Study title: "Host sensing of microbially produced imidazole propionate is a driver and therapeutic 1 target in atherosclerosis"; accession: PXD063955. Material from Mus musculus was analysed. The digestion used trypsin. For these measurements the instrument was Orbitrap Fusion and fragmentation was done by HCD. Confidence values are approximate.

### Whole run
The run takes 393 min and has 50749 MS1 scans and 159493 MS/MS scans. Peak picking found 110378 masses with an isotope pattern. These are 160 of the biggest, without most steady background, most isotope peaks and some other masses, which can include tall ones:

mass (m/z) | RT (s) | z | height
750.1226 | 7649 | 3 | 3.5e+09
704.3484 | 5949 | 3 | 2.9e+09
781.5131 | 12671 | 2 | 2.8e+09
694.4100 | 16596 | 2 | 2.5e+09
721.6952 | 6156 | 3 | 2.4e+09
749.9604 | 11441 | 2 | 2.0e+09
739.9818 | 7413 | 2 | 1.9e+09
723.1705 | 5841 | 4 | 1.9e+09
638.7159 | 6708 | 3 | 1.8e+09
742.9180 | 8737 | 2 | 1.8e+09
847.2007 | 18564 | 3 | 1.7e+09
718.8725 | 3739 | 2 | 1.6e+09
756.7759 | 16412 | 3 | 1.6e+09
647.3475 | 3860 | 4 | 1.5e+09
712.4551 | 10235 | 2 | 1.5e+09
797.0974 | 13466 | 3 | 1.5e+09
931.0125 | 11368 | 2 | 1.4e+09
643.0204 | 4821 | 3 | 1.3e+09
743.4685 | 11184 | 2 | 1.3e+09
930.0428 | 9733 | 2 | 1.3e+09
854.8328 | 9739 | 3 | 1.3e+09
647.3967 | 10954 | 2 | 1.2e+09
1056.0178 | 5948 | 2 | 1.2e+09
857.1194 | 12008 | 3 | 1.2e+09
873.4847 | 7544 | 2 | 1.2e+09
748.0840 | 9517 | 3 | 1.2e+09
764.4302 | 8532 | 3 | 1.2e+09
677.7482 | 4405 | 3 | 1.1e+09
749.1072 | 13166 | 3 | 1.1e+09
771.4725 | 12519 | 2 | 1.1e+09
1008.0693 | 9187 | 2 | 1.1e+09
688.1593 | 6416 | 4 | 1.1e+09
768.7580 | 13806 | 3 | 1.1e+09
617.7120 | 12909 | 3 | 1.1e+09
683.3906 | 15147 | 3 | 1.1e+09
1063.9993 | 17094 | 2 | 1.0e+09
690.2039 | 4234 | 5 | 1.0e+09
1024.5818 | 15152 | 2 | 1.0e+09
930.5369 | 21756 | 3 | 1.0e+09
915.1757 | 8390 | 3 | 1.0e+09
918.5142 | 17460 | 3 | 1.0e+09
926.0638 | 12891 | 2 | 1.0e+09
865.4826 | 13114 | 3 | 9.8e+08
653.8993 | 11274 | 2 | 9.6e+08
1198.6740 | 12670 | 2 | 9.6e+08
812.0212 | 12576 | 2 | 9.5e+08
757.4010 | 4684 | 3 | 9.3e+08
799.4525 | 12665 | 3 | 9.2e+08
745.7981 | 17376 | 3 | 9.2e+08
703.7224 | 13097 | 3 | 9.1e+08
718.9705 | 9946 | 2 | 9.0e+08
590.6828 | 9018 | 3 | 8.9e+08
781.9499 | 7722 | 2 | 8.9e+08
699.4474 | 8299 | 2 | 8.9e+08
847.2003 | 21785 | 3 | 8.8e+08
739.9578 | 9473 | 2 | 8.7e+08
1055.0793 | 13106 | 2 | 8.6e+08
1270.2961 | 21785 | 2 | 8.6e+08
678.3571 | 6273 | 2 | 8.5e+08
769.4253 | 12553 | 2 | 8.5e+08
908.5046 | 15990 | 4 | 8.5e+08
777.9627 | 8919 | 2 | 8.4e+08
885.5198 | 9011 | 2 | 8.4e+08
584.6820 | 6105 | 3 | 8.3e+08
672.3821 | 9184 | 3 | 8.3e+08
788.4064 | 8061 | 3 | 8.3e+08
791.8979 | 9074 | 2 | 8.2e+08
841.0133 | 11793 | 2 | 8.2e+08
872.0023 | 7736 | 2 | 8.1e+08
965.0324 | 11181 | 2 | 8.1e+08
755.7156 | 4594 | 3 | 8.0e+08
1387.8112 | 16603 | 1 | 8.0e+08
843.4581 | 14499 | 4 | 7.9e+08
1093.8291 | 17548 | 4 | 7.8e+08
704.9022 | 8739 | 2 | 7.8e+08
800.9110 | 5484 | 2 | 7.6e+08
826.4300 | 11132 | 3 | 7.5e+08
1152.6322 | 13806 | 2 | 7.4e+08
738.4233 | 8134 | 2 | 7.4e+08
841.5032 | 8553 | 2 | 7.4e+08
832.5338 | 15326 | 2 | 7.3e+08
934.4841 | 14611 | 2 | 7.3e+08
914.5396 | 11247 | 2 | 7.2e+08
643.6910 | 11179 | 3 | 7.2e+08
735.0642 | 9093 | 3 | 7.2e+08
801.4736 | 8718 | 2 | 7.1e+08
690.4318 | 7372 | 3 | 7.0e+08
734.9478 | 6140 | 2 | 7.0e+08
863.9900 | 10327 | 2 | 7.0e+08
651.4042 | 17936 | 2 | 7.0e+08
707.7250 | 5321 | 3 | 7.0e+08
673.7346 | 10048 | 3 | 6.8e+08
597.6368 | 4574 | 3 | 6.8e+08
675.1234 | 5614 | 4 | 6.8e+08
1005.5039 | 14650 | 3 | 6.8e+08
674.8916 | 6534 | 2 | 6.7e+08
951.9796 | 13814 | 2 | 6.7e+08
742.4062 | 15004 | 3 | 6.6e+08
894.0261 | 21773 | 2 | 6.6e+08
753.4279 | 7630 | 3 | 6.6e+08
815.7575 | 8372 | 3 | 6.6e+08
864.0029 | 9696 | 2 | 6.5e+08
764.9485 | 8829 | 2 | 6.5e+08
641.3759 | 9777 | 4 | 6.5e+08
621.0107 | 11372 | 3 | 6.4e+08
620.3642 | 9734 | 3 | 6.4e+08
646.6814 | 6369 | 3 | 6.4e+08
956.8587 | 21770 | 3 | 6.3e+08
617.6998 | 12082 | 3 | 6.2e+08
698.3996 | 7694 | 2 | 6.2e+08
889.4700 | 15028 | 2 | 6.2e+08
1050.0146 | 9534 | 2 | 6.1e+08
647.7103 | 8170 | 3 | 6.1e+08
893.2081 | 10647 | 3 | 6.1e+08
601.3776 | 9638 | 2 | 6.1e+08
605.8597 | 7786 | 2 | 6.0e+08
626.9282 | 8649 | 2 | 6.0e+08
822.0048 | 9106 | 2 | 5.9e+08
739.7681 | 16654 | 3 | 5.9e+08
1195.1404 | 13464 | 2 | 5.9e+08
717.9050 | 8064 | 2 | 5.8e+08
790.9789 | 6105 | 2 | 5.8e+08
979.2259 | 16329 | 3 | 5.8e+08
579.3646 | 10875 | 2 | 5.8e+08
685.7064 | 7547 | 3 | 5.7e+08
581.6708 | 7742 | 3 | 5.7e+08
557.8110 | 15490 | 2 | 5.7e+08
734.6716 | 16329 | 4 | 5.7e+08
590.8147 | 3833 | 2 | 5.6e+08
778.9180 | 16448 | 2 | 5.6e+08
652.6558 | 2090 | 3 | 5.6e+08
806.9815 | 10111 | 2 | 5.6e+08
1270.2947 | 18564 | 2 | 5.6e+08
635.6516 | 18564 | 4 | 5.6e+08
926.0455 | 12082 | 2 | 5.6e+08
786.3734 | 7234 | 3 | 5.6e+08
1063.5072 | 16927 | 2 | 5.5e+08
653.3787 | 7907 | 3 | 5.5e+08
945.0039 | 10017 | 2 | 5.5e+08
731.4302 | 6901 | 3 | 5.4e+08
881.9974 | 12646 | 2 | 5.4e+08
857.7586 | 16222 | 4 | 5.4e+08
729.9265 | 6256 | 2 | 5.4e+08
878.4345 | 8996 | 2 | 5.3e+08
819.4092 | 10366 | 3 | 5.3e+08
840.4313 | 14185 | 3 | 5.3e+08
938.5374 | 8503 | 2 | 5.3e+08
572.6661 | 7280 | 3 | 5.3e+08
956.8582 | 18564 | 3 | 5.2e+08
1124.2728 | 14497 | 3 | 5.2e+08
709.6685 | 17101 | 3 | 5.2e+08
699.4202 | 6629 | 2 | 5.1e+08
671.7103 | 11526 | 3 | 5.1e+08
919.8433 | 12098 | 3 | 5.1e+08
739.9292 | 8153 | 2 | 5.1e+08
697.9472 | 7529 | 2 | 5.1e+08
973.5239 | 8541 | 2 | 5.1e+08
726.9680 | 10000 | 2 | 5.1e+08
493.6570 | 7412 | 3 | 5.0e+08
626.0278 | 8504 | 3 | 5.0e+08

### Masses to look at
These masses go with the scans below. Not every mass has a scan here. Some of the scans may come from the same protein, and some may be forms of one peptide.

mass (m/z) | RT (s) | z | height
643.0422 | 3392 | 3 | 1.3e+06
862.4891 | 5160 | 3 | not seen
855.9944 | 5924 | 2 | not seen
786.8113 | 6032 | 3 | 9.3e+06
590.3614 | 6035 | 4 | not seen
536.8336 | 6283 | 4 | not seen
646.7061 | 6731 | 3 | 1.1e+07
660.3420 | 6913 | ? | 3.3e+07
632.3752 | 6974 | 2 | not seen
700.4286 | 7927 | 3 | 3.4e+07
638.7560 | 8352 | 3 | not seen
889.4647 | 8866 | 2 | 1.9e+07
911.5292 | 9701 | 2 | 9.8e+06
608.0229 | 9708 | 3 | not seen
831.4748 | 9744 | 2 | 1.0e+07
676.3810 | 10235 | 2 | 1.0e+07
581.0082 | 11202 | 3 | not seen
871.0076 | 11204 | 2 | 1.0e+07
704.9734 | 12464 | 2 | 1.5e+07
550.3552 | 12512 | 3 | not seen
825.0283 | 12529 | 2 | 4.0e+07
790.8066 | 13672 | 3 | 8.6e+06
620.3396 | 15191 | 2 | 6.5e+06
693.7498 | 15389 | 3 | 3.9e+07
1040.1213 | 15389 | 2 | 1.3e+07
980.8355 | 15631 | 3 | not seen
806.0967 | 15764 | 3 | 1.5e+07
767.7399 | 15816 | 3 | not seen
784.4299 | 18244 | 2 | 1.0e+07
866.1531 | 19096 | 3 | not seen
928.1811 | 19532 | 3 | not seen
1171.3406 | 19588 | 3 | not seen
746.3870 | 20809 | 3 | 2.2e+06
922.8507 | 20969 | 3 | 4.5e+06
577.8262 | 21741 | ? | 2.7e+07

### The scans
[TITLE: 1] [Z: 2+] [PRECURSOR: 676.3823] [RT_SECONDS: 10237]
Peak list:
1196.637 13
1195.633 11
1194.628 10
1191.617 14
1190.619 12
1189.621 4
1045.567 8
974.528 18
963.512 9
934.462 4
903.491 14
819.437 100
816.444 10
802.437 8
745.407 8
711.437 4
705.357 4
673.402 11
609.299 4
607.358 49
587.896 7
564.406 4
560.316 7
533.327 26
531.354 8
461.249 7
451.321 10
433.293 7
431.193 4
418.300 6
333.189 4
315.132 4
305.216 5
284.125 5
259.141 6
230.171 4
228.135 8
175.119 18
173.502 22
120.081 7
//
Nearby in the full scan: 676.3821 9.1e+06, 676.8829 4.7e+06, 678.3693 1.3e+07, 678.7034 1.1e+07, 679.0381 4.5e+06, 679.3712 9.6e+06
Fragment assignments: 175.12 = y1; 607.36 = y5; 819.44 = y7; 934.46 = y8; 418.30 = b1; 533.33 = b2; 745.41 = b4; 816.44 = b5; 963.51 = b6; 259.14 = y2-NH3; 705.36 = y6-NH3; 284.13 = int(PDA); 431.19 = int(PDAF); 120.08 = imm F; 305.22 = intact tag
Likeliest peptide: (+304.21)-IDPDAFITR [0.99]
From: Stalled ribosome sensor GCN1 (Gcn1, E9PVA8)

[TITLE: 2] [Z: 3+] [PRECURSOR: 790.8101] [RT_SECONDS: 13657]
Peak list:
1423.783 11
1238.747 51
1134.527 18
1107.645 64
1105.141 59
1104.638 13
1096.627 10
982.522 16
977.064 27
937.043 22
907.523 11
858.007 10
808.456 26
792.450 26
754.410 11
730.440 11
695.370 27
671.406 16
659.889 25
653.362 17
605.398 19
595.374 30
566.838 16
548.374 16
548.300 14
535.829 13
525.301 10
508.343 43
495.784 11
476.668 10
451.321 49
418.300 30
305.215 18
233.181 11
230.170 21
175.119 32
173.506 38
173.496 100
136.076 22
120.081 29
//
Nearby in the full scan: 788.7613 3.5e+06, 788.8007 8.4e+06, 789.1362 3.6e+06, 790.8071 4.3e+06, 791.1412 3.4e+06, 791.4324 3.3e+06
Fragment assignments: 175.12 = y1; 1238.75 = y12; 977.06 = y19²⁺; 418.30 = b1; 792.45 = b5; 566.84 = b8²⁺; 858.01 = b14²⁺; 937.04 = b16²⁺; 305.22 = intact tag
Likeliest peptide: (+304.21)-LTSADALRPSVVSITGPLIR [0.90]
From: Stalled ribosome sensor GCN1 (Gcn1, E9PVA8)

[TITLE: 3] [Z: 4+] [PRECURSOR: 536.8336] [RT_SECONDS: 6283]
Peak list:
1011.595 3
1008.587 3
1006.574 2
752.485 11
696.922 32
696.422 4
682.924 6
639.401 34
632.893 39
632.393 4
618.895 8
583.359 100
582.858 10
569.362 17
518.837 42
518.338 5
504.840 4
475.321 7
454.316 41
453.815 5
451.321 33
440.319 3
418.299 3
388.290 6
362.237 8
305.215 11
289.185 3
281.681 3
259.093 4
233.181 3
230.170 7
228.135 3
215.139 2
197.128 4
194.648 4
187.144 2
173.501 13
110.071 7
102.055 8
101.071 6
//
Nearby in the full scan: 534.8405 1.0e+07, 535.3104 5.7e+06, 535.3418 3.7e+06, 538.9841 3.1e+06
Fragment assignments: 451.32 = y1; 639.40 = y3; 752.49 = y4; 362.24 = b1; 475.32 = b2; 454.32 = b3²⁺; 518.84 = b4²⁺; 583.36 = b5²⁺; 632.89 = b6²⁺; 696.92 = b7²⁺; 187.14 = int(LT-CO); 197.13 = int(LT-H2O); 215.14 = int(LT); 228.14 = int(VQ); 259.09 = int(EE); 101.07 = imm Q; 102.06 = imm E; 305.22 = intact tag
Likeliest peptide: (+304.21)-GIK(+304.21)EEVQLTSK(+304.21) [0.99]
From: Stalled ribosome sensor GCN1 (Gcn1, E9PVA8)

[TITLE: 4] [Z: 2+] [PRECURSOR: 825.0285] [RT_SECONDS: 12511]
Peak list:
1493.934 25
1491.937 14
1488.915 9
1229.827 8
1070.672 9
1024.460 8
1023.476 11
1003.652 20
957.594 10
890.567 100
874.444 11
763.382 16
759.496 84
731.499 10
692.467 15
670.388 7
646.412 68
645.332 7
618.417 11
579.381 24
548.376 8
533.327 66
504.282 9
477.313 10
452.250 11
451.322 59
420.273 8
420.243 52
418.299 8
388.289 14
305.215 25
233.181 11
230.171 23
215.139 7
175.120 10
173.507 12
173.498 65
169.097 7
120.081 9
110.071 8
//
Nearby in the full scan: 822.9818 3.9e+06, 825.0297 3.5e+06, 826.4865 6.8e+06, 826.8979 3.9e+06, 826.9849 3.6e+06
Fragment assignments: 451.32 = y1; 579.38 = y2; 692.47 = y3; 890.57 = y5; 1003.65 = y6; 1229.83 = y8; 420.24 = b1; 533.33 = b2; 646.41 = b3; 759.50 = b4; 957.59 = b6; 618.42 = a3; 731.50 = a4; 215.14 = int(TI); 305.22 = intact tag
Likeliest peptide: (+304.21)-DLILPTIQK(+304.21) [0.99]
From: Stalled ribosome sensor GCN1 (Gcn1, E9PVA8)

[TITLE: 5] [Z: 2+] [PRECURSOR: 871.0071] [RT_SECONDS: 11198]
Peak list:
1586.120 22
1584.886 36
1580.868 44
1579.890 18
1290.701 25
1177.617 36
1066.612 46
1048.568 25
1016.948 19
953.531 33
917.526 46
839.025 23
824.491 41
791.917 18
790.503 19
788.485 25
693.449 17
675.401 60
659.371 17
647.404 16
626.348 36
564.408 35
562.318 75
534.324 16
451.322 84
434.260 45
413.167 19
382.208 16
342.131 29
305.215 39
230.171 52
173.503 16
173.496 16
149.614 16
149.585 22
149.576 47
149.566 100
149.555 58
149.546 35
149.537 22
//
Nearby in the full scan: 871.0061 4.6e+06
Fragment assignments: 451.32 = y1; 564.41 = y2; 693.45 = y3; 824.49 = y4; 953.53 = y5; 1066.61 = y6; 434.26 = b1; 562.32 = b2; 675.40 = b3; 788.49 = b4; 917.53 = b5; 1048.57 = b6; 1177.62 = b7; 1290.70 = b8; 534.32 = a2; 647.40 = a3; 305.22 = intact tag
Likeliest peptide: (+304.21)-EQIIEMELK(+304.21) [0.99]
From: Stalled ribosome sensor GCN1 (Gcn1, E9PVA8)

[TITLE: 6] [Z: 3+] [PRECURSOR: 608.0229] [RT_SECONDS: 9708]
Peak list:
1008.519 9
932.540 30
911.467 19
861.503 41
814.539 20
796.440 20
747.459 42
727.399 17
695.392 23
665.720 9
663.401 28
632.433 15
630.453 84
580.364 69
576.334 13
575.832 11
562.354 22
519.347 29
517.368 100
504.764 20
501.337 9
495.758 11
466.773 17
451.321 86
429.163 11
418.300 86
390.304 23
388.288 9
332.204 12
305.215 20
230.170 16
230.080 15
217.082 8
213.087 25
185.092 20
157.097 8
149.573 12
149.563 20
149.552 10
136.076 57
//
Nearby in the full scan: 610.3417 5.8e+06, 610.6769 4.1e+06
Fragment assignments: 451.32 = y1; 580.36 = y2; 695.39 = y3; 796.44 = y4; 911.47 = y5; 1008.52 = y6; 504.76 = y6²⁺; 418.30 = b1; 517.37 = b2; 630.45 = b3; 814.54 = b5; 562.35 = y2-H2O; 495.76 = y6-H2O²⁺; 390.30 = a1; 157.10 = int(PS-CO); 185.09 = int(PS); 213.09 = int(PD); 217.08 = int(DT); 429.16 = int(PDTD); 305.22 = intact tag
Likeliest peptide: (+304.21)-LVLPSPDTDEK(+304.21) [0.99]
From: Stalled ribosome sensor GCN1 (Gcn1, E9PVA8)

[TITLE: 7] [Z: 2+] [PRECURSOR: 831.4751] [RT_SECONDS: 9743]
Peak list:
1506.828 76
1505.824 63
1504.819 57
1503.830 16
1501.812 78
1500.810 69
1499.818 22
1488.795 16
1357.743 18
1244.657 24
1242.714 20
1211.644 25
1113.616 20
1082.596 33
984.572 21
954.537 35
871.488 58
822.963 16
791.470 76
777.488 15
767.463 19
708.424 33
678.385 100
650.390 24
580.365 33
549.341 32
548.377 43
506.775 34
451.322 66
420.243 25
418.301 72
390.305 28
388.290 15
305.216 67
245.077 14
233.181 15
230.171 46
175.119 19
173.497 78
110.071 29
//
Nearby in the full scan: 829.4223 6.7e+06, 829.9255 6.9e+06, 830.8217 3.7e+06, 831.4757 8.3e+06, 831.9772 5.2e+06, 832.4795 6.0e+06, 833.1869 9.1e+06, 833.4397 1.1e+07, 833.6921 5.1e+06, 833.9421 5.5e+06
Fragment assignments: 451.32 = y1; 580.37 = y2; 708.42 = y3; 871.49 = y4; 984.57 = y5; 1113.62 = y6; 1244.66 = y7; 418.30 = b1; 549.34 = b2; 678.39 = b3; 791.47 = b4; 954.54 = b5; 1082.60 = b6; 1211.64 = b7; 390.31 = a1; 650.39 = a3; 822.96 = precursor-NH3²⁺; 305.22 = intact tag
Likeliest peptide: (+304.21)-LMEIYQEK(+304.21) [0.99]
From: Stalled ribosome sensor GCN1 (Gcn1, E9PVA8)

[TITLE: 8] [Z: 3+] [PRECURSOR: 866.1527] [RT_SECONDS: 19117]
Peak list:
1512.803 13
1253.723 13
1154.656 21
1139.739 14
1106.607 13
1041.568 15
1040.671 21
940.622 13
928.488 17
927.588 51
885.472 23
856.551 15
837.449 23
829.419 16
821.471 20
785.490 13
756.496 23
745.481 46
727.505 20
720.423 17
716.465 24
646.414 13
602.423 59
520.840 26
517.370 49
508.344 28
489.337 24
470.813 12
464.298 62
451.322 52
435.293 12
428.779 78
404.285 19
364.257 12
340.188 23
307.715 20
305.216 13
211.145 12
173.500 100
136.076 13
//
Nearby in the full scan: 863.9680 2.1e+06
Fragment assignments: 451.32 = y1; 508.34 = y2; 885.47 = y5; 404.29 = b1; 517.37 = b2; 727.51 = b4; 856.55 = b5; 927.59 = b6; 1040.67 = b7; 1139.74 = b8; 720.42 = y4-CH4SO; 821.47 = y5-CH4SO; 1106.61 = y8-CH4SO; 340.19 = int(PLE); 305.22 = intact tag
Likeliest peptide: (+304.21)-VLPLEALVTDAGEVTEM(+15.99)GK(+304.21) [0.99]
From: Stalled ribosome sensor GCN1 (Gcn1, E9PVA8)

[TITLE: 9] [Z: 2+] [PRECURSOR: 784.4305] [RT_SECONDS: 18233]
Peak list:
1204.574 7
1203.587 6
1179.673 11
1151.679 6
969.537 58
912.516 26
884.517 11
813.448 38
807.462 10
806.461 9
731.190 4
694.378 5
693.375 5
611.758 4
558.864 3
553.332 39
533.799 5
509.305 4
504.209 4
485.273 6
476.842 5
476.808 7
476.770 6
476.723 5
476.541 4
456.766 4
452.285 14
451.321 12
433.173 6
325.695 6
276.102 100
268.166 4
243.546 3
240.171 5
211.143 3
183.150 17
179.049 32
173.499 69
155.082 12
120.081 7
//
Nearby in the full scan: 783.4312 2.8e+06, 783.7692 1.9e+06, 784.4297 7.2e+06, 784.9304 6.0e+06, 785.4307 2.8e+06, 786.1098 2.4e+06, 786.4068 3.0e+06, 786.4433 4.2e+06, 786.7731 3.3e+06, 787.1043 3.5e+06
Fragment assignments: 179.05 = y1; 276.10 = y2; 452.29 = b1; 553.33 = b2; 813.45 = b4; 912.52 = b5; 969.54 = b6; 1179.67 = b8; 884.52 = a5; 1151.68 = a8; 155.08 = int(GP); 183.15 = int(PI-CO); 211.14 = int(PI); 268.17 = int(GPI); 120.08 = imm F
Likeliest peptide: (+304.21)-FTPYVGPIIPC(+57.02) [0.99]
From: Stalled ribosome sensor GCN1 (Gcn1, E9PVA8)

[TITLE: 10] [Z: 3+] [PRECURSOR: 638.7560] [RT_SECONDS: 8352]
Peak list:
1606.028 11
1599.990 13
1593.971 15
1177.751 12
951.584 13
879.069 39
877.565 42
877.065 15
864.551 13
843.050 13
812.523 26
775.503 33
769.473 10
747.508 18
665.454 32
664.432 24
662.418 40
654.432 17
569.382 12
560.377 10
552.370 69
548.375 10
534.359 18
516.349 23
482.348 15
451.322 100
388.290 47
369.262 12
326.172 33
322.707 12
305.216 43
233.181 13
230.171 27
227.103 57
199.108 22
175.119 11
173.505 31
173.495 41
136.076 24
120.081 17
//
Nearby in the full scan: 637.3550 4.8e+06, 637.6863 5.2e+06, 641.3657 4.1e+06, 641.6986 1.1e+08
Fragment assignments: 451.32 = y1; 664.43 = y4; 864.55 = y6; 951.58 = y7; 1177.75 = y9; 369.26 = b1²⁺; 482.35 = b3²⁺; 569.38 = b5²⁺; 654.43 = b7²⁺; 560.38 = b5-H2O²⁺; 305.22 = intact tag
Likeliest peptide: (+304.21)-K(+304.21)LLSSLGGVK(+304.21) [0.99]
From: Stalled ribosome sensor GCN1 (Gcn1, E9PVA8)

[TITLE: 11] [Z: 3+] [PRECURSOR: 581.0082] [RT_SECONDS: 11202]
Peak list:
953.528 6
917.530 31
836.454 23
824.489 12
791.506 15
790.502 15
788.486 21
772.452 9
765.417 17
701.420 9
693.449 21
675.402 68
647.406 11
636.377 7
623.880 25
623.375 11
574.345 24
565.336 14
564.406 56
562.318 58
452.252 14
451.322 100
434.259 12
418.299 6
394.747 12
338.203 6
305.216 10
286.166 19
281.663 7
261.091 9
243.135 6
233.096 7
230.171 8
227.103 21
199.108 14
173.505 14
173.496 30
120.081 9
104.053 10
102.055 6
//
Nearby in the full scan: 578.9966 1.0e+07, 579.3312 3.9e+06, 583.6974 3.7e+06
Same neutral mass as scan 5, in a different charge state and at about the same time. Shared peaks include that scan's b3, b4, b5, y1, y2, y3, y4 and y5.
Fragment assignments: 451.32 = y1; 564.41 = y2; 693.45 = y3; 824.49 = y4; 953.53 = y5; 434.26 = b1; 562.32 = b2; 675.40 = b3; 788.49 = b4; 917.53 = b5; 647.41 = a3; 233.10 = int(EM-CO); 243.14 = int(IE); 261.09 = int(EM); 102.06 = imm E; 104.05 = imm M; 305.22 = intact tag
Likeliest peptide: (+304.21)-EQIIEMELK(+304.21) [0.99]
From: Stalled ribosome sensor GCN1 (Gcn1, E9PVA8)

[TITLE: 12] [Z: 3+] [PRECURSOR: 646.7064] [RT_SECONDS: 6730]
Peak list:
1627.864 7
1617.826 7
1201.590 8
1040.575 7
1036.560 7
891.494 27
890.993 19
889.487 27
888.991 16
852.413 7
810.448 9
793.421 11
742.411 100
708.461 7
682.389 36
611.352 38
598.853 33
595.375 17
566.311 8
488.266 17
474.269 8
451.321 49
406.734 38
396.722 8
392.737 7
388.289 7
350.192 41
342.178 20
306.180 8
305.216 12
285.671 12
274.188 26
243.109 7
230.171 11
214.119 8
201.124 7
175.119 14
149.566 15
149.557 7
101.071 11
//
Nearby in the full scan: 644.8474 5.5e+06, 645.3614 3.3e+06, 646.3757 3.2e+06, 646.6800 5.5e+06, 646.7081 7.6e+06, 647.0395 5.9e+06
Fragment assignments: 175.12 = y1; 274.19 = y2; 742.41 = y6; 1201.59 = y10; 598.85 = b5²⁺; 305.22 = intact tag
Likeliest peptide: (+304.21)-K(+304.21)ALC(+57.02)DPLEEVR [0.90]
From: Stalled ribosome sensor GCN1 (Gcn1, E9PVA8)

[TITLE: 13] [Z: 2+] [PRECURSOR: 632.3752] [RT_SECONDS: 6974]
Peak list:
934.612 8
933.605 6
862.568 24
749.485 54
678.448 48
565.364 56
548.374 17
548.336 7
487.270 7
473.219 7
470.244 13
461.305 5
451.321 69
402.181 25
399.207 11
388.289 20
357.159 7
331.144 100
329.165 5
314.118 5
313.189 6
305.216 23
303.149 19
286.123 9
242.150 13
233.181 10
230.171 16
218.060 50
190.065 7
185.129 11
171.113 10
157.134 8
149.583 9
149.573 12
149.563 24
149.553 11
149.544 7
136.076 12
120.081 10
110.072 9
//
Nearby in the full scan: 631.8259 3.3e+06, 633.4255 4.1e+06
Fragment assignments: 451.32 = y1; 565.36 = y2; 678.45 = y3; 749.49 = y4; 862.57 = y5; 933.61 = y6; 218.06 = b2; 331.14 = b3; 402.18 = b4; 548.34 = y2-NH3; 190.07 = a2; 303.15 = a3; 157.13 = int(LA-CO); 171.11 = int(GL); 185.13 = int(LA); 242.15 = int(GLA); 305.22 = intact tag
Likeliest peptide: C(+57.02)GLALALNK(+304.21) [0.99]
From: Stalled ribosome sensor GCN1 (Gcn1, E9PVA8)

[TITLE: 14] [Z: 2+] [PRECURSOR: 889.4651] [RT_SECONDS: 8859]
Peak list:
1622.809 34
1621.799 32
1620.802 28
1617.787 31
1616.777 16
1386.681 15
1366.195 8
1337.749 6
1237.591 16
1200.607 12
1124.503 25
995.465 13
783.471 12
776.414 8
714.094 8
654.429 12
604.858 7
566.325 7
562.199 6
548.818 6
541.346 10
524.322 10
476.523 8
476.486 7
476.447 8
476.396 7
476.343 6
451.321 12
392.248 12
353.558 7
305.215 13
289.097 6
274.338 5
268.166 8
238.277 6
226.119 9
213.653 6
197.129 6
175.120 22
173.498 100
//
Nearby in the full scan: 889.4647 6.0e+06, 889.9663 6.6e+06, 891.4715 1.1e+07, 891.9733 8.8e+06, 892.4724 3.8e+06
Fragment assignments: 175.12 = y1; 541.35 = y5; 654.43 = y6; 783.47 = y7; 1200.61 = y10; 1386.68 = y11; 392.25 = b1; 995.47 = b5; 1124.50 = b6; 1237.59 = b7; 524.32 = y5-NH3; 268.17 = int(PVA); 305.22 = intact tag
Likeliest peptide: (+304.21)-SWC(+57.02)QEELPVAVR [0.99]
From: Stalled ribosome sensor GCN1 (Gcn1, E9PVA8)

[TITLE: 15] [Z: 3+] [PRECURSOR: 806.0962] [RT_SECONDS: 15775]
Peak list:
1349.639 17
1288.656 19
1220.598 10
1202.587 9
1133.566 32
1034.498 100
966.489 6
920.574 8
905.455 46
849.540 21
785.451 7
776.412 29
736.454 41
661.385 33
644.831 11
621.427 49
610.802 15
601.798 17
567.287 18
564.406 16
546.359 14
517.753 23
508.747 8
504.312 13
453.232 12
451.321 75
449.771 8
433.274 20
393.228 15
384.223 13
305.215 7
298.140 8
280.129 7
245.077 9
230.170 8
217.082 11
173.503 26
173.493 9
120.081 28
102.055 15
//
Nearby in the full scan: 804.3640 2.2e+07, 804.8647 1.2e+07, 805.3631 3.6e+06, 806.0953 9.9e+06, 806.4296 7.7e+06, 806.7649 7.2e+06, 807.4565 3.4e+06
Fragment assignments: 451.32 = y1; 564.41 = y2; 621.43 = y3; 736.45 = y4; 849.54 = y5; 920.57 = y6; 433.27 = b1; 546.36 = b2; 661.39 = b3; 776.41 = b4; 905.46 = b5; 1034.50 = b6; 1133.57 = b7; 1220.60 = b8; 1349.64 = b9; 1202.59 = b8-H2O; 217.08 = int(SE); 245.08 = int(DE); 102.06 = imm E; 120.08 = imm F; 305.22 = intact tag
Likeliest peptide: (+304.21)-QLDDEEVSEFALDGLK(+304.21) [0.99]
From: Stalled ribosome sensor GCN1 (Gcn1, E9PVA8)

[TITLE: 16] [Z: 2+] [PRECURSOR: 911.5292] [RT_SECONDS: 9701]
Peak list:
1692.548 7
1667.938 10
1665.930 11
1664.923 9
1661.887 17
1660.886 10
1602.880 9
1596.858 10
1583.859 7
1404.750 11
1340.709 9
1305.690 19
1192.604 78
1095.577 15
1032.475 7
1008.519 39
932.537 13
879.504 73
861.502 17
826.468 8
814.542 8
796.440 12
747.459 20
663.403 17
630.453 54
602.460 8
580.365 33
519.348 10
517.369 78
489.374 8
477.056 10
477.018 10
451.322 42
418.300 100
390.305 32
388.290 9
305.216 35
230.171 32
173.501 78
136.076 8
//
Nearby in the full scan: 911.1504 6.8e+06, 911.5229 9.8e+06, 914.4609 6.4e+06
The same neutral mass as scan 6, at another charge and at about the same time. Recurring here: scan 6's b1, b2, b3, b5, y1, y2, y4 and y6.
Fragment assignments: 451.32 = y1; 580.37 = y2; 796.44 = y4; 1008.52 = y6; 1192.60 = y8; 1305.69 = y9; 1404.75 = y10; 418.30 = b1; 517.37 = b2; 630.45 = b3; 814.54 = b5; 390.31 = a1; 489.37 = a2; 602.46 = a3; 305.22 = intact tag
Likeliest peptide: (+304.21)-LVLPSPDTDEK(+304.21) [0.99]
From: Stalled ribosome sensor GCN1 (Gcn1, E9PVA8)

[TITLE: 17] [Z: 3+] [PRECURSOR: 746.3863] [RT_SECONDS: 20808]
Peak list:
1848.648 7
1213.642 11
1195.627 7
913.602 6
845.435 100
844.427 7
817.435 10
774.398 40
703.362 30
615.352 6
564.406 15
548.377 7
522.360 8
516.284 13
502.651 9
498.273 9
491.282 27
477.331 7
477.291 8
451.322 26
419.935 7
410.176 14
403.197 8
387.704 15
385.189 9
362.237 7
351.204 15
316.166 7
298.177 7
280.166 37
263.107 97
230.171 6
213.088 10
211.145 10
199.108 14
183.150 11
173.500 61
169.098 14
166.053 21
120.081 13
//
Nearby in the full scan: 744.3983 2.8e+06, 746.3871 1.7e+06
Fragment assignments: 166.05 = y1; 263.11 = y2; 410.18 = y3; 362.24 = b1; 491.28 = b2; 703.36 = b4; 774.40 = b5; 845.44 = b6; 1213.64 = b10; 199.11 = y2-CH4SO; 1195.63 = b10-H2O; 817.44 = a6; 169.10 = int(AP); 183.15 = int(PL-CO); 211.15 = int(PL); 213.09 = int(PD); 280.17 = int(PLS-H2O); 298.18 = int(PLS); 316.17 = int(PAF); 403.20 = int(PAFS); 516.28 = int(PAFSL); 615.35 = int(PAFSLV); 120.08 = imm F
Likeliest peptide: (+304.21)-GEPDAAPLSAPAFSLVFPM(+15.99) [0.98]
From: Stalled ribosome sensor GCN1 (Gcn1, E9PVA8)

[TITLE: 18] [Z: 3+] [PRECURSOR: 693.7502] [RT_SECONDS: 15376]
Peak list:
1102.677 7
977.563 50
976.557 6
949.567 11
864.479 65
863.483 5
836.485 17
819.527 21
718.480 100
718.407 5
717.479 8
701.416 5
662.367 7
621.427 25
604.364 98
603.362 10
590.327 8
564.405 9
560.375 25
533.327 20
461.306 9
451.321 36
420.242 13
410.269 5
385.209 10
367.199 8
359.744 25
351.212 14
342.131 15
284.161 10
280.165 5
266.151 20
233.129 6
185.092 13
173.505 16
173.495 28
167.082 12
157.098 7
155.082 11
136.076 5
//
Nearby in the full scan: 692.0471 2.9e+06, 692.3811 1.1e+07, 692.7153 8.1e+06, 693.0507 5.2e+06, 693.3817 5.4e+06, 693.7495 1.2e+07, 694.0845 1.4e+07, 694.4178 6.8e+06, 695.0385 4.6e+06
Fragment assignments: 451.32 = y1; 564.41 = y2; 621.43 = y3; 718.48 = y4; 359.74 = y4²⁺; 819.53 = y5; 410.27 = y5²⁺; 1102.68 = y8; 420.24 = b1; 533.33 = b2; 604.36 = b3; 701.42 = b4; 864.48 = b5; 977.56 = b6; 836.49 = a5; 949.57 = a6; 155.08 = int(PG); 157.10 = int(PS-CO); 167.08 = int(PS-H2O); 185.09 = int(PS); 266.15 = int(PSV-H2O); 284.16 = int(PSV); 385.21 = int(PSVT); 136.08 = imm Y
Likeliest peptide: (+304.21)-DLAPYLPSVTPGLK(+304.21) [0.99]
From: Stalled ribosome sensor GCN1 (Gcn1, E9PVA8)

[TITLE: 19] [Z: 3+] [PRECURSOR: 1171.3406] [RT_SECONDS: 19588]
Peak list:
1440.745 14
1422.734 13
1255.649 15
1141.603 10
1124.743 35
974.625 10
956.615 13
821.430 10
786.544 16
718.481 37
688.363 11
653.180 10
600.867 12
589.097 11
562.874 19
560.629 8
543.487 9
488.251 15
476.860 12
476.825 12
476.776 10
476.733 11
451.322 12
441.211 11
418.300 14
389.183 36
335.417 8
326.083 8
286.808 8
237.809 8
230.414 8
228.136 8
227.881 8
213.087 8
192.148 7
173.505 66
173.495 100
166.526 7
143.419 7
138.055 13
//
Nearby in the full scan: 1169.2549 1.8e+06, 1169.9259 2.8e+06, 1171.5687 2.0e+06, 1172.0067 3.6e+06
Fragment assignments: 451.32 = y1; 718.48 = y4; 1124.74 = y8; 562.87 = y8²⁺; 418.30 = b1; 786.54 = b5; 974.63 = b7; 956.62 = b7-H2O; 441.21 = int(PSQQ)
Likeliest peptide: (+304.21)-LIAALSTPSQQVQESVASC(+57.02)LPPLVPAVK(+304.21) [0.60]
From: Stalled ribosome sensor GCN1 (Gcn1, E9PVA8), if the peptide is right

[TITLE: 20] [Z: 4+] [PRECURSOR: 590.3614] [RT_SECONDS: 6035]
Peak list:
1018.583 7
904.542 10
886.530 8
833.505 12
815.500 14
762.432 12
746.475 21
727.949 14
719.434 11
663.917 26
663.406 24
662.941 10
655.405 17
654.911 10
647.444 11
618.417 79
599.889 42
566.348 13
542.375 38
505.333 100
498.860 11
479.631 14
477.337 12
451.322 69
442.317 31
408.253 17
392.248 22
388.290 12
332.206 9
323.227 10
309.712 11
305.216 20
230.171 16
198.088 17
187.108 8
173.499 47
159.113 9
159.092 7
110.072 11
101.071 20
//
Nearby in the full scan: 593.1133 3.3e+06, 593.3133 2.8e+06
Fragment assignments: 451.32 = y1; 442.32 = y2²⁺; 498.86 = y3²⁺; 542.38 = y4²⁺; 599.89 = y5²⁺; 663.92 = y6²⁺; 727.95 = y7²⁺; 392.25 = b1; 505.33 = b2; 618.42 = b3; 746.48 = b4; 833.51 = b5; 904.54 = b6; 654.91 = y6-H2O²⁺; 655.41 = y6-NH3²⁺; 719.43 = y7-NH3²⁺; 815.50 = b5-H2O; 886.53 = b6-H2O; 477.34 = a2; 101.07 = imm Q; 305.22 = intact tag
Likeliest peptide: (+304.21)-SIIQSAQQDSIK(+304.21)K(+304.21) [0.99]
From: Stalled ribosome sensor GCN1 (Gcn1, E9PVA8)

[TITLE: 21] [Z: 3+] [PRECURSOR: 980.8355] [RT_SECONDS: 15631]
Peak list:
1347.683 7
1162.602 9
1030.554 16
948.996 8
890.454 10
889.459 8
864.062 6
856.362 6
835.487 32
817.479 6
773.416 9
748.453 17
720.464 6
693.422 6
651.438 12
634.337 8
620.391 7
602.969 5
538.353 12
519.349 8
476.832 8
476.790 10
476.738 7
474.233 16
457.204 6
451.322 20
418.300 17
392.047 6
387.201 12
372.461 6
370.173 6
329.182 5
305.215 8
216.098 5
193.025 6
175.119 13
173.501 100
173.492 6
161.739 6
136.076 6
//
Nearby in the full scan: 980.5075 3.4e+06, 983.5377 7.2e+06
Fragment assignments: 175.12 = y1; 387.20 = y3; 474.23 = y4; 773.42 = y7; 1030.55 = y10; 418.30 = b1; 519.35 = b2; 620.39 = b3; 748.45 = b4; 835.49 = b5; 370.17 = y3-NH3; 457.20 = y4-NH3; 817.48 = b5-H2O; 720.46 = a4; 305.22 = intact tag
Likeliest peptide: (+304.21)-ITTQSPLNQSSMNAMGSLSVLSPDR selected as M+2 [0.80]; alternatively (+304.21)-ITTQSPLNQSSMN(+0.98)AMGSLSVLSPDR selected as M+1 [0.05]
From: Stalled ribosome sensor GCN1 (Gcn1, E9PVA8)

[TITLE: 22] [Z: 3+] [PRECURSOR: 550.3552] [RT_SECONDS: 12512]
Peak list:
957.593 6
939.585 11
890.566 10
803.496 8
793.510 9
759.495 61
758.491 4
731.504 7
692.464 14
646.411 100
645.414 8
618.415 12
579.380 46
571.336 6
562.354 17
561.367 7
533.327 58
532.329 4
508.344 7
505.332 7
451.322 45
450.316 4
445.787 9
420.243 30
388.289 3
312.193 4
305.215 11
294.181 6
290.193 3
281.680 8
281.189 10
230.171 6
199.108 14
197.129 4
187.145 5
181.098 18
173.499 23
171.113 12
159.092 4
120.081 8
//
The same neutral mass as scan 4, at another charge and at about the same time. Recurring here: that scan's b2, b3, b4, b6, y1, y2, y3 and y5.
Fragment assignments: 451.32 = y1; 579.38 = y2; 290.19 = y2²⁺; 692.46 = y3; 793.51 = y4; 890.57 = y5; 445.79 = y5²⁺; 420.24 = b1; 533.33 = b2; 646.41 = b3; 759.50 = b4; 957.59 = b6; 561.37 = y2-H2O; 562.35 = y2-NH3; 281.68 = y2-NH3²⁺; 939.59 = b6-H2O; 505.33 = a2; 618.42 = a3; 731.50 = a4; 171.11 = int(PT-CO); 181.10 = int(PT-H2O); 199.11 = int(PT); 294.18 = int(LPT-H2O); 312.19 = int(LPT); 305.22 = intact tag
Likeliest peptide: (+304.21)-DLILPTIQK(+304.21) [0.99]
From: Stalled ribosome sensor GCN1 (Gcn1, E9PVA8)

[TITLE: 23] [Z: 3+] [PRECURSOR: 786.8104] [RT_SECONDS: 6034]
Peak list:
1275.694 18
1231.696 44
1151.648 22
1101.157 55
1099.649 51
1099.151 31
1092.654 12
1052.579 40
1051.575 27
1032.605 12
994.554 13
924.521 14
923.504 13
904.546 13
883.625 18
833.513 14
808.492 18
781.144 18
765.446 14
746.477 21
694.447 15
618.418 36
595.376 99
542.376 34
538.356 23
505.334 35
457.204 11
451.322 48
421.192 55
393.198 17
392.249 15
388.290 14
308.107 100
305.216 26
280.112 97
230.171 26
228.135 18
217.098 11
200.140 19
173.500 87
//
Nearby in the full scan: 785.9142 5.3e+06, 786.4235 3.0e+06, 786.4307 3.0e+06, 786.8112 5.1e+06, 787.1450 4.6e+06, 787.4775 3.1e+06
Same neutral mass as scan 20, at another charge and at about the same time. The peaks in common include that scan's b1, b2, b3, b4, b5, b6, y1 and y4²⁺.
Fragment assignments: 451.32 = y1; 883.63 = y2; 542.38 = y4²⁺; 392.25 = b1; 505.33 = b2; 618.42 = b3; 746.48 = b4; 833.51 = b5; 904.55 = b6; 1032.61 = b7; 1275.69 = b9; 781.14 = precursor-NH3³⁺; 305.22 = intact tag
Likeliest peptide: (+304.21)-SIIQSAQQDSIK(+304.21)K(+304.21) [0.99]
From: Stalled ribosome sensor GCN1 (Gcn1, E9PVA8)

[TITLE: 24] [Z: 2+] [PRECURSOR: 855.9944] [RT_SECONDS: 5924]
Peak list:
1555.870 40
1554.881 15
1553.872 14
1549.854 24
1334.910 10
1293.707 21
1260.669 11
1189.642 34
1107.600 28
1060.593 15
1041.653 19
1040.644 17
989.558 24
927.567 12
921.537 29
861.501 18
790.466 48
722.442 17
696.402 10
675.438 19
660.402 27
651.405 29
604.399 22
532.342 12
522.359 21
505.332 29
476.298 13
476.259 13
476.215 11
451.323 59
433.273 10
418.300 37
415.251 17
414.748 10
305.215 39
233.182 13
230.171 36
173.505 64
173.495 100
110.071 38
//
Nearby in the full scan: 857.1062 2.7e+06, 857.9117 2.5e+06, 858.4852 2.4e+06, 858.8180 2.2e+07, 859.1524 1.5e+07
Fragment assignments: 451.32 = y1; 522.36 = y2; 651.41 = y3; 722.44 = y4; 921.54 = y6; 1107.60 = y8; 1293.71 = y10; 418.30 = b1; 505.33 = b2; 604.40 = b3; 675.44 = b4; 790.47 = b5; 861.50 = b6; 989.56 = b7; 1060.59 = b8; 1189.64 = b9; 1260.67 = b10; 305.22 = intact tag
Likeliest peptide: (+304.21)-LSVADAQAEAK(+304.21) [0.99]
From: Stalled ribosome sensor GCN1 (Gcn1, E9PVA8)

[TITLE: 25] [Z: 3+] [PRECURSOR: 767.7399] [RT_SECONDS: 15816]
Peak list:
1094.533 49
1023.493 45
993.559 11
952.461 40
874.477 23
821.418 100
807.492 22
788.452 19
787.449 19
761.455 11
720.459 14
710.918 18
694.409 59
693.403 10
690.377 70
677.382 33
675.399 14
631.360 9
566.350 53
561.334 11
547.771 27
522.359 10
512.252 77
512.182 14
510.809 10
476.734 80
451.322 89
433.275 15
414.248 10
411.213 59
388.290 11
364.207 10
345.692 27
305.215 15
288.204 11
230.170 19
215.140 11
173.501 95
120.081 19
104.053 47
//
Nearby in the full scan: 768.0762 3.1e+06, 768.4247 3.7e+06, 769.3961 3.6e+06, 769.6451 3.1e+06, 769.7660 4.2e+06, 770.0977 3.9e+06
Fragment assignments: 451.32 = y1; 566.35 = y2; 694.41 = y3; 807.49 = y4; 993.56 = y6; 433.28 = b1; 561.33 = b2; 690.38 = b3; 821.42 = b4; 952.46 = b5; 1023.49 = b6; 1094.53 = b7; 677.38 = y3-NH3; 631.36 = y9-NH3²⁺; 215.14 = int(LT); 104.05 = imm M; 305.22 = intact tag
Likeliest peptide: (+304.21)-QQEMMAALTDAIQDK(+304.21) [0.99]
From: Stalled ribosome sensor GCN1 (Gcn1, E9PVA8)

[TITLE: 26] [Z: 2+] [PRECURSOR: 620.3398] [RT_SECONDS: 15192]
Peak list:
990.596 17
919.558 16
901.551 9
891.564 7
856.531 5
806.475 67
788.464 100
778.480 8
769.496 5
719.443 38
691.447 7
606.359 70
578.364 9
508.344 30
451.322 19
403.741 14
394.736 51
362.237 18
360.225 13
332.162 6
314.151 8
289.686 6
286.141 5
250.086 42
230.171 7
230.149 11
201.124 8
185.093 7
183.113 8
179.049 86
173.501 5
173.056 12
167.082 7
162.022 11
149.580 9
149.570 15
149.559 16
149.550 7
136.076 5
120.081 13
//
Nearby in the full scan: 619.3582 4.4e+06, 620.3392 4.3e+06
Fragment assignments: 179.05 = y1; 250.09 = y2; 362.24 = b1; 606.36 = b3; 719.44 = b4; 806.48 = b5; 919.56 = b6; 990.60 = b7; 788.46 = b5-H2O; 901.55 = b6-H2O; 578.36 = a3; 691.45 = a4; 778.48 = a5; 891.56 = a6; 183.11 = int(LS-H2O); 201.12 = int(LS); 120.08 = imm F
Likeliest peptide: (+304.21)-GPFLSLAAC(+57.02) [0.99]
From: Stalled ribosome sensor GCN1 (Gcn1, E9PVA8)

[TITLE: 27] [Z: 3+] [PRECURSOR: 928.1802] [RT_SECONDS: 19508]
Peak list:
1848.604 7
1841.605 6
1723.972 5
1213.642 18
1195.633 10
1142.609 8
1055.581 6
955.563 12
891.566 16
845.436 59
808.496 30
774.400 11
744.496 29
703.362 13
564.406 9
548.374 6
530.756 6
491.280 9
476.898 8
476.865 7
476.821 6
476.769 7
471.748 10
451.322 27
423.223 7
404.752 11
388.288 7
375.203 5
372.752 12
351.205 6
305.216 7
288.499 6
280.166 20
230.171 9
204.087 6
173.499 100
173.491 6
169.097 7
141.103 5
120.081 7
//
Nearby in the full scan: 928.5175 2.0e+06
Against scan 17, the neutral mass is about 545.38 Da heavier. Recurring here: that scan's b2, b4, b5, b6 and b10. Shifted by that mass: scan 17's y2 to 808.50 (y4 here), y3 to 955.56 (y5 here).
Fragment assignments: 451.32 = y1; 564.41 = y2; 808.50 = y4; 404.75 = y4²⁺; 955.56 = y5; 491.28 = b2; 703.36 = b4; 774.40 = b5; 845.44 = b6; 1055.58 = b8; 1142.61 = b9; 1213.64 = b10; 744.50 = y4-CH4SO; 372.75 = y4-CH4SO²⁺; 891.57 = y5-CH4SO; 1195.63 = b10-H2O; 141.10 = int(AP-CO); 169.10 = int(AP); 120.08 = imm F; 305.22 = intact tag
Likeliest peptide: (+304.21)-GEPDAAPLSAPAFSLVFPM(+15.99)LK(+304.21) [0.99]
From: Stalled ribosome sensor GCN1 (Gcn1, E9PVA8)

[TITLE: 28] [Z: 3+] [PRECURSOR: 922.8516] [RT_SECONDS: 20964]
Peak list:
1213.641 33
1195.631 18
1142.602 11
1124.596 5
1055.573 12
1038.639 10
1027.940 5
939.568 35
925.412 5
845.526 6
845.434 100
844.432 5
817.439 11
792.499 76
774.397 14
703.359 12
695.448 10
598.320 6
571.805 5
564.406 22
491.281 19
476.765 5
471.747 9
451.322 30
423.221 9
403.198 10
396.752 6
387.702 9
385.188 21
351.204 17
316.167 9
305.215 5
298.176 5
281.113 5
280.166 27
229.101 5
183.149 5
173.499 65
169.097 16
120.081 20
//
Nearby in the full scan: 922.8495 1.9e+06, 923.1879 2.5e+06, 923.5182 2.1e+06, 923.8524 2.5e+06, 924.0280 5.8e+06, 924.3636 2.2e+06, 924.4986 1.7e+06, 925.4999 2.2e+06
Against scan 27, this peptide measures about 15.99 Da lighter. The peaks in common include scan 27's b4, b5, b6, b8, b9, b10, y1 and y2. Shifted by that mass, divided by the ion's charge: scan 27's y4 to 792.50, y4²⁺ to 396.75, y5 to 939.57.
Fragment assignments: 451.32 = y1; 564.41 = y2; 695.45 = y3; 792.50 = y4; 396.75 = y4²⁺; 939.57 = y5; 1038.64 = y6; 491.28 = b2; 703.36 = b4; 774.40 = b5; 845.43 = b6; 1055.57 = b8; 1142.60 = b9; 1213.64 = b10; 1124.60 = b9-H2O; 1195.63 = b10-H2O; 817.44 = a6; 169.10 = int(AP); 229.10 = int(PM); 280.17 = int(PLS-H2O); 298.18 = int(PLS); 316.17 = int(PAF); 403.20 = int(PAFS); 120.08 = imm F; 305.22 = intact tag
Likeliest peptide: (+304.21)-GEPDAAPLSAPAFSLVFPMLK(+304.21) [0.99]
From: Stalled ribosome sensor GCN1 (Gcn1, E9PVA8)

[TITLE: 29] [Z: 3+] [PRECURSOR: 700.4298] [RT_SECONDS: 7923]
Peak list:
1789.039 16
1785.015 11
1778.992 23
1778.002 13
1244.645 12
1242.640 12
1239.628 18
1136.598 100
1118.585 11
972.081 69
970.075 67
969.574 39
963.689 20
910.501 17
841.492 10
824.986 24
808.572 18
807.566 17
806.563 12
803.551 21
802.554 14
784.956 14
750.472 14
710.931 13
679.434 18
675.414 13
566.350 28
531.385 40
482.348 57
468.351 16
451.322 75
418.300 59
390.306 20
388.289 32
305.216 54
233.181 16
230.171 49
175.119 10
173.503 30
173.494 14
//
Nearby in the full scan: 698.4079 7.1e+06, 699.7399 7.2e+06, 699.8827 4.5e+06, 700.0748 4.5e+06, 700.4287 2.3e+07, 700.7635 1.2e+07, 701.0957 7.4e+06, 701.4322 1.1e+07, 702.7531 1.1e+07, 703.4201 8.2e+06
Fragment assignments: 451.32 = y1; 566.35 = y2; 679.43 = y3; 750.47 = y4; 910.50 = y5; 1136.60 = y7; 784.96 = y8²⁺; 841.49 = y9²⁺; 418.30 = b1; 531.39 = b2; 963.69 = b3; 482.35 = b3²⁺; 675.41 = b6²⁺; 710.93 = b7²⁺; 824.99 = b9²⁺; 1118.59 = y7-H2O; 390.31 = a1; 305.22 = intact tag
Likeliest peptide: (+304.21)-LLK(+304.21)PEC(+57.02)ALDK(+304.21) [0.99]
From: Stalled ribosome sensor GCN1 (Gcn1, E9PVA8)

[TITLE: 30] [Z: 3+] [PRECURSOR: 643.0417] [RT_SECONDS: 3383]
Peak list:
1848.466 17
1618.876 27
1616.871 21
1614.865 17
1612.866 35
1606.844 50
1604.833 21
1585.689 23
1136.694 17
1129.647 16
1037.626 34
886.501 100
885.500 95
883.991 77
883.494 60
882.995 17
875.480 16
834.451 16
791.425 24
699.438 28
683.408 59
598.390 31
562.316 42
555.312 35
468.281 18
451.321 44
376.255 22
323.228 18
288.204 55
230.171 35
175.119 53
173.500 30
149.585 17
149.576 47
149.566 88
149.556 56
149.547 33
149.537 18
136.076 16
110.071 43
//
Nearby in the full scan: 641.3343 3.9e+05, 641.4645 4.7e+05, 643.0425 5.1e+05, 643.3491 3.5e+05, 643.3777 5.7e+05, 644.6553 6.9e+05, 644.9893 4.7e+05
Fragment assignments: 175.12 = y1; 1037.63 = y6; 1136.69 = y7; 683.41 = y9²⁺; 376.26 = b1; 562.32 = b3; 791.43 = b5
Likeliest peptide: (+304.21)-AADTQVSETLK(+304.21)R [0.90]
From: Stalled ribosome sensor GCN1 (Gcn1, E9PVA8)

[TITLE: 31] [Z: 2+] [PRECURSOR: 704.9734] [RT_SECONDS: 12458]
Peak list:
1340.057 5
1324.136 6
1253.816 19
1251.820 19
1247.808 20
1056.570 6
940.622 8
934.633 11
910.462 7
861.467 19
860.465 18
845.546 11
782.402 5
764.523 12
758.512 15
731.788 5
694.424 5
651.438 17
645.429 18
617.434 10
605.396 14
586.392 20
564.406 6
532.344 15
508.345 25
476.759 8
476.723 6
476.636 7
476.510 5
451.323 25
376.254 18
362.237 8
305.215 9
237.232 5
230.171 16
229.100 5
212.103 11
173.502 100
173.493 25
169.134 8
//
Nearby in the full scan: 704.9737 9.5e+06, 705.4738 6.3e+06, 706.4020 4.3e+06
Fragment assignments: 451.32 = y1; 564.41 = y2; 651.44 = y3; 764.52 = y4; 934.63 = y6; 362.24 = b1; 532.34 = b3; 645.43 = b4; 758.51 = b5; 845.55 = b6; 940.62 = b7-H2O; 617.43 = a4; 305.22 = intact tag
Likeliest peptide: (+304.21)-GLGILSLK(+304.21) [0.99]
From: Stalled ribosome sensor GCN1 (Gcn1, E9PVA8)

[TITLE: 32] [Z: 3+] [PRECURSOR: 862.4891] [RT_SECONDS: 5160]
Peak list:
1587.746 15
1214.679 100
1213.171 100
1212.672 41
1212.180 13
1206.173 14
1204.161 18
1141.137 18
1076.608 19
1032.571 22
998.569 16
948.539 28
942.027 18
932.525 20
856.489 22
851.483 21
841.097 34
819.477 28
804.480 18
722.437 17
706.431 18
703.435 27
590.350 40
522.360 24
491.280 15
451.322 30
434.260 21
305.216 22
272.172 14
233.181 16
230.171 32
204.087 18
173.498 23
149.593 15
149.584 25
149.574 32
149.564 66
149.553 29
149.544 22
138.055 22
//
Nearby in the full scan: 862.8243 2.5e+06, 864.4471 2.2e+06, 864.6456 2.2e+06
Fragment assignments: 451.32 = y1; 522.36 = y2; 722.44 = y4; 851.48 = y5; 706.43 = y7²⁺; 819.48 = y9²⁺; 942.03 = y12²⁺; 998.57 = y13²⁺; 1076.61 = y15²⁺; 434.26 = b1; 491.28 = b2; 590.35 = b3; 703.44 = b4; 804.48 = b5; 948.54 = b7; 932.53 = b12²⁺; 1032.57 = b14²⁺; 856.49 = precursor-H2O³⁺; 305.22 = intact tag
Likeliest peptide: (+304.21)-EGVLTGSPEQK(+304.21)EEAAK(+304.21) [0.99]
From: Stalled ribosome sensor GCN1 (Gcn1, E9PVA8)

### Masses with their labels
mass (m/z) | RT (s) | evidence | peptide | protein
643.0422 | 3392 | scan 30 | (+304.21)-AADTQVSETLK(+304.21)R | Gcn1
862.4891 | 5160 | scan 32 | (+304.21)-EGVLTGSPEQK(+304.21)EEAAK(+304.21) | Gcn1
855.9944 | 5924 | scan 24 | (+304.21)-LSVADAQAEAK(+304.21) | Gcn1
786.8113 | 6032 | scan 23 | (+304.21)-SIIQSAQQDSIK(+304.21)K(+304.21) | Gcn1
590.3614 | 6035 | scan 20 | (+304.21)-SIIQSAQQDSIK(+304.21)K(+304.21) | Gcn1
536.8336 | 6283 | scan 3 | (+304.21)-GIK(+304.21)EEVQLTSK(+304.21) | Gcn1
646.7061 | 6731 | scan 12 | (+304.21)-K(+304.21)ALC(+57.02)DPLEEVR | Gcn1
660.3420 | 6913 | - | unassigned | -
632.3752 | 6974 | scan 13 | C(+57.02)GLALALNK(+304.21) | Gcn1
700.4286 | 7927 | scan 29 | (+304.21)-LLK(+304.21)PEC(+57.02)ALDK(+304.21) | Gcn1
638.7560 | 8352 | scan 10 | (+304.21)-K(+304.21)LLSSLGGVK(+304.21) | Gcn1
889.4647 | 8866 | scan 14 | (+304.21)-SWC(+57.02)QEELPVAVR | Gcn1
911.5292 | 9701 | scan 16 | (+304.21)-LVLPSPDTDEK(+304.21) | Gcn1
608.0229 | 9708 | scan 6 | (+304.21)-LVLPSPDTDEK(+304.21) | Gcn1
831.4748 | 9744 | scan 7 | (+304.21)-LMEIYQEK(+304.21) | Gcn1
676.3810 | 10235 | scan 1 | (+304.21)-IDPDAFITR | Gcn1
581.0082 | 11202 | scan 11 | (+304.21)-EQIIEMELK(+304.21) | Gcn1
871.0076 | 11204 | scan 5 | (+304.21)-EQIIEMELK(+304.21) | Gcn1
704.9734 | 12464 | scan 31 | (+304.21)-GLGILSLK(+304.21) | Gcn1
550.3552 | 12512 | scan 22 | (+304.21)-DLILPTIQK(+304.21) | Gcn1
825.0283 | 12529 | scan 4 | (+304.21)-DLILPTIQK(+304.21) | Gcn1
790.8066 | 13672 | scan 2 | (+304.21)-LTSADALRPSVVSITGPLIR | Gcn1
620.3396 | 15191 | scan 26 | (+304.21)-GPFLSLAAC(+57.02) | Gcn1
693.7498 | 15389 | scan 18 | (+304.21)-DLAPYLPSVTPGLK(+304.21) | Gcn1
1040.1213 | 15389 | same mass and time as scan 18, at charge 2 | (+304.21)-DLAPYLPSVTPGLK(+304.21) | Gcn1
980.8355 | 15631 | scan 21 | (+304.21)-ITTQSPLNQSSMNAMGSLSVLSPDR selected as M+2 (uncertain) | Gcn1
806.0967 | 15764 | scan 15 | (+304.21)-QLDDEEVSEFALDGLK(+304.21) | Gcn1
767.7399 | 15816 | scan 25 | (+304.21)-QQEMMAALTDAIQDK(+304.21) | Gcn1
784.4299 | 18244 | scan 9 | (+304.21)-FTPYVGPIIPC(+57.02) | Gcn1
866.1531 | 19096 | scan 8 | (+304.21)-VLPLEALVTDAGEVTEM(+15.99)GK(+304.21) | Gcn1
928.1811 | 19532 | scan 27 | (+304.21)-GEPDAAPLSAPAFSLVFPM(+15.99)LK(+304.21) | Gcn1
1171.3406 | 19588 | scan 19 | (+304.21)-LIAALSTPSQQVQESVASC(+57.02)LPPLVPAVK(+304.21) (uncertain) | Gcn1, if the peptide is right
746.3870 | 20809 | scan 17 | (+304.21)-GEPDAAPLSAPAFSLVFPM(+15.99) | Gcn1
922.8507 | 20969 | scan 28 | (+304.21)-GEPDAAPLSAPAFSLVFPMLK(+304.21) | Gcn1
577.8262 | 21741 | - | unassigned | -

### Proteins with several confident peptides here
- Scans 1, 2, 3, 4, 5, 6, 7, 8, 9, 10, 11, 12, 13, 14, 15, 16, 17, 18, 20, 21, 22, 23, 24, 25, 26, 27, 28, 29, 30, 31 and 32: 26 peptides of Stalled ribosome sensor GCN1 (Gcn1, E9PVA8). These scans cover residues 2-13, 260-268, 499-509, 590-599, 617-635, 696-704, 713-737, 777-789, 803-811, 819-829, 899-907, 927-948, 966-986, 1111-1121, 1201-1208, 1235-1243, 1407-1429, 1650-1663, 1771-1781, 2012-2022, 2051-2066, 2270-2285 and 2293-2312 of its 2671 residues. Scan 19 may belong here too.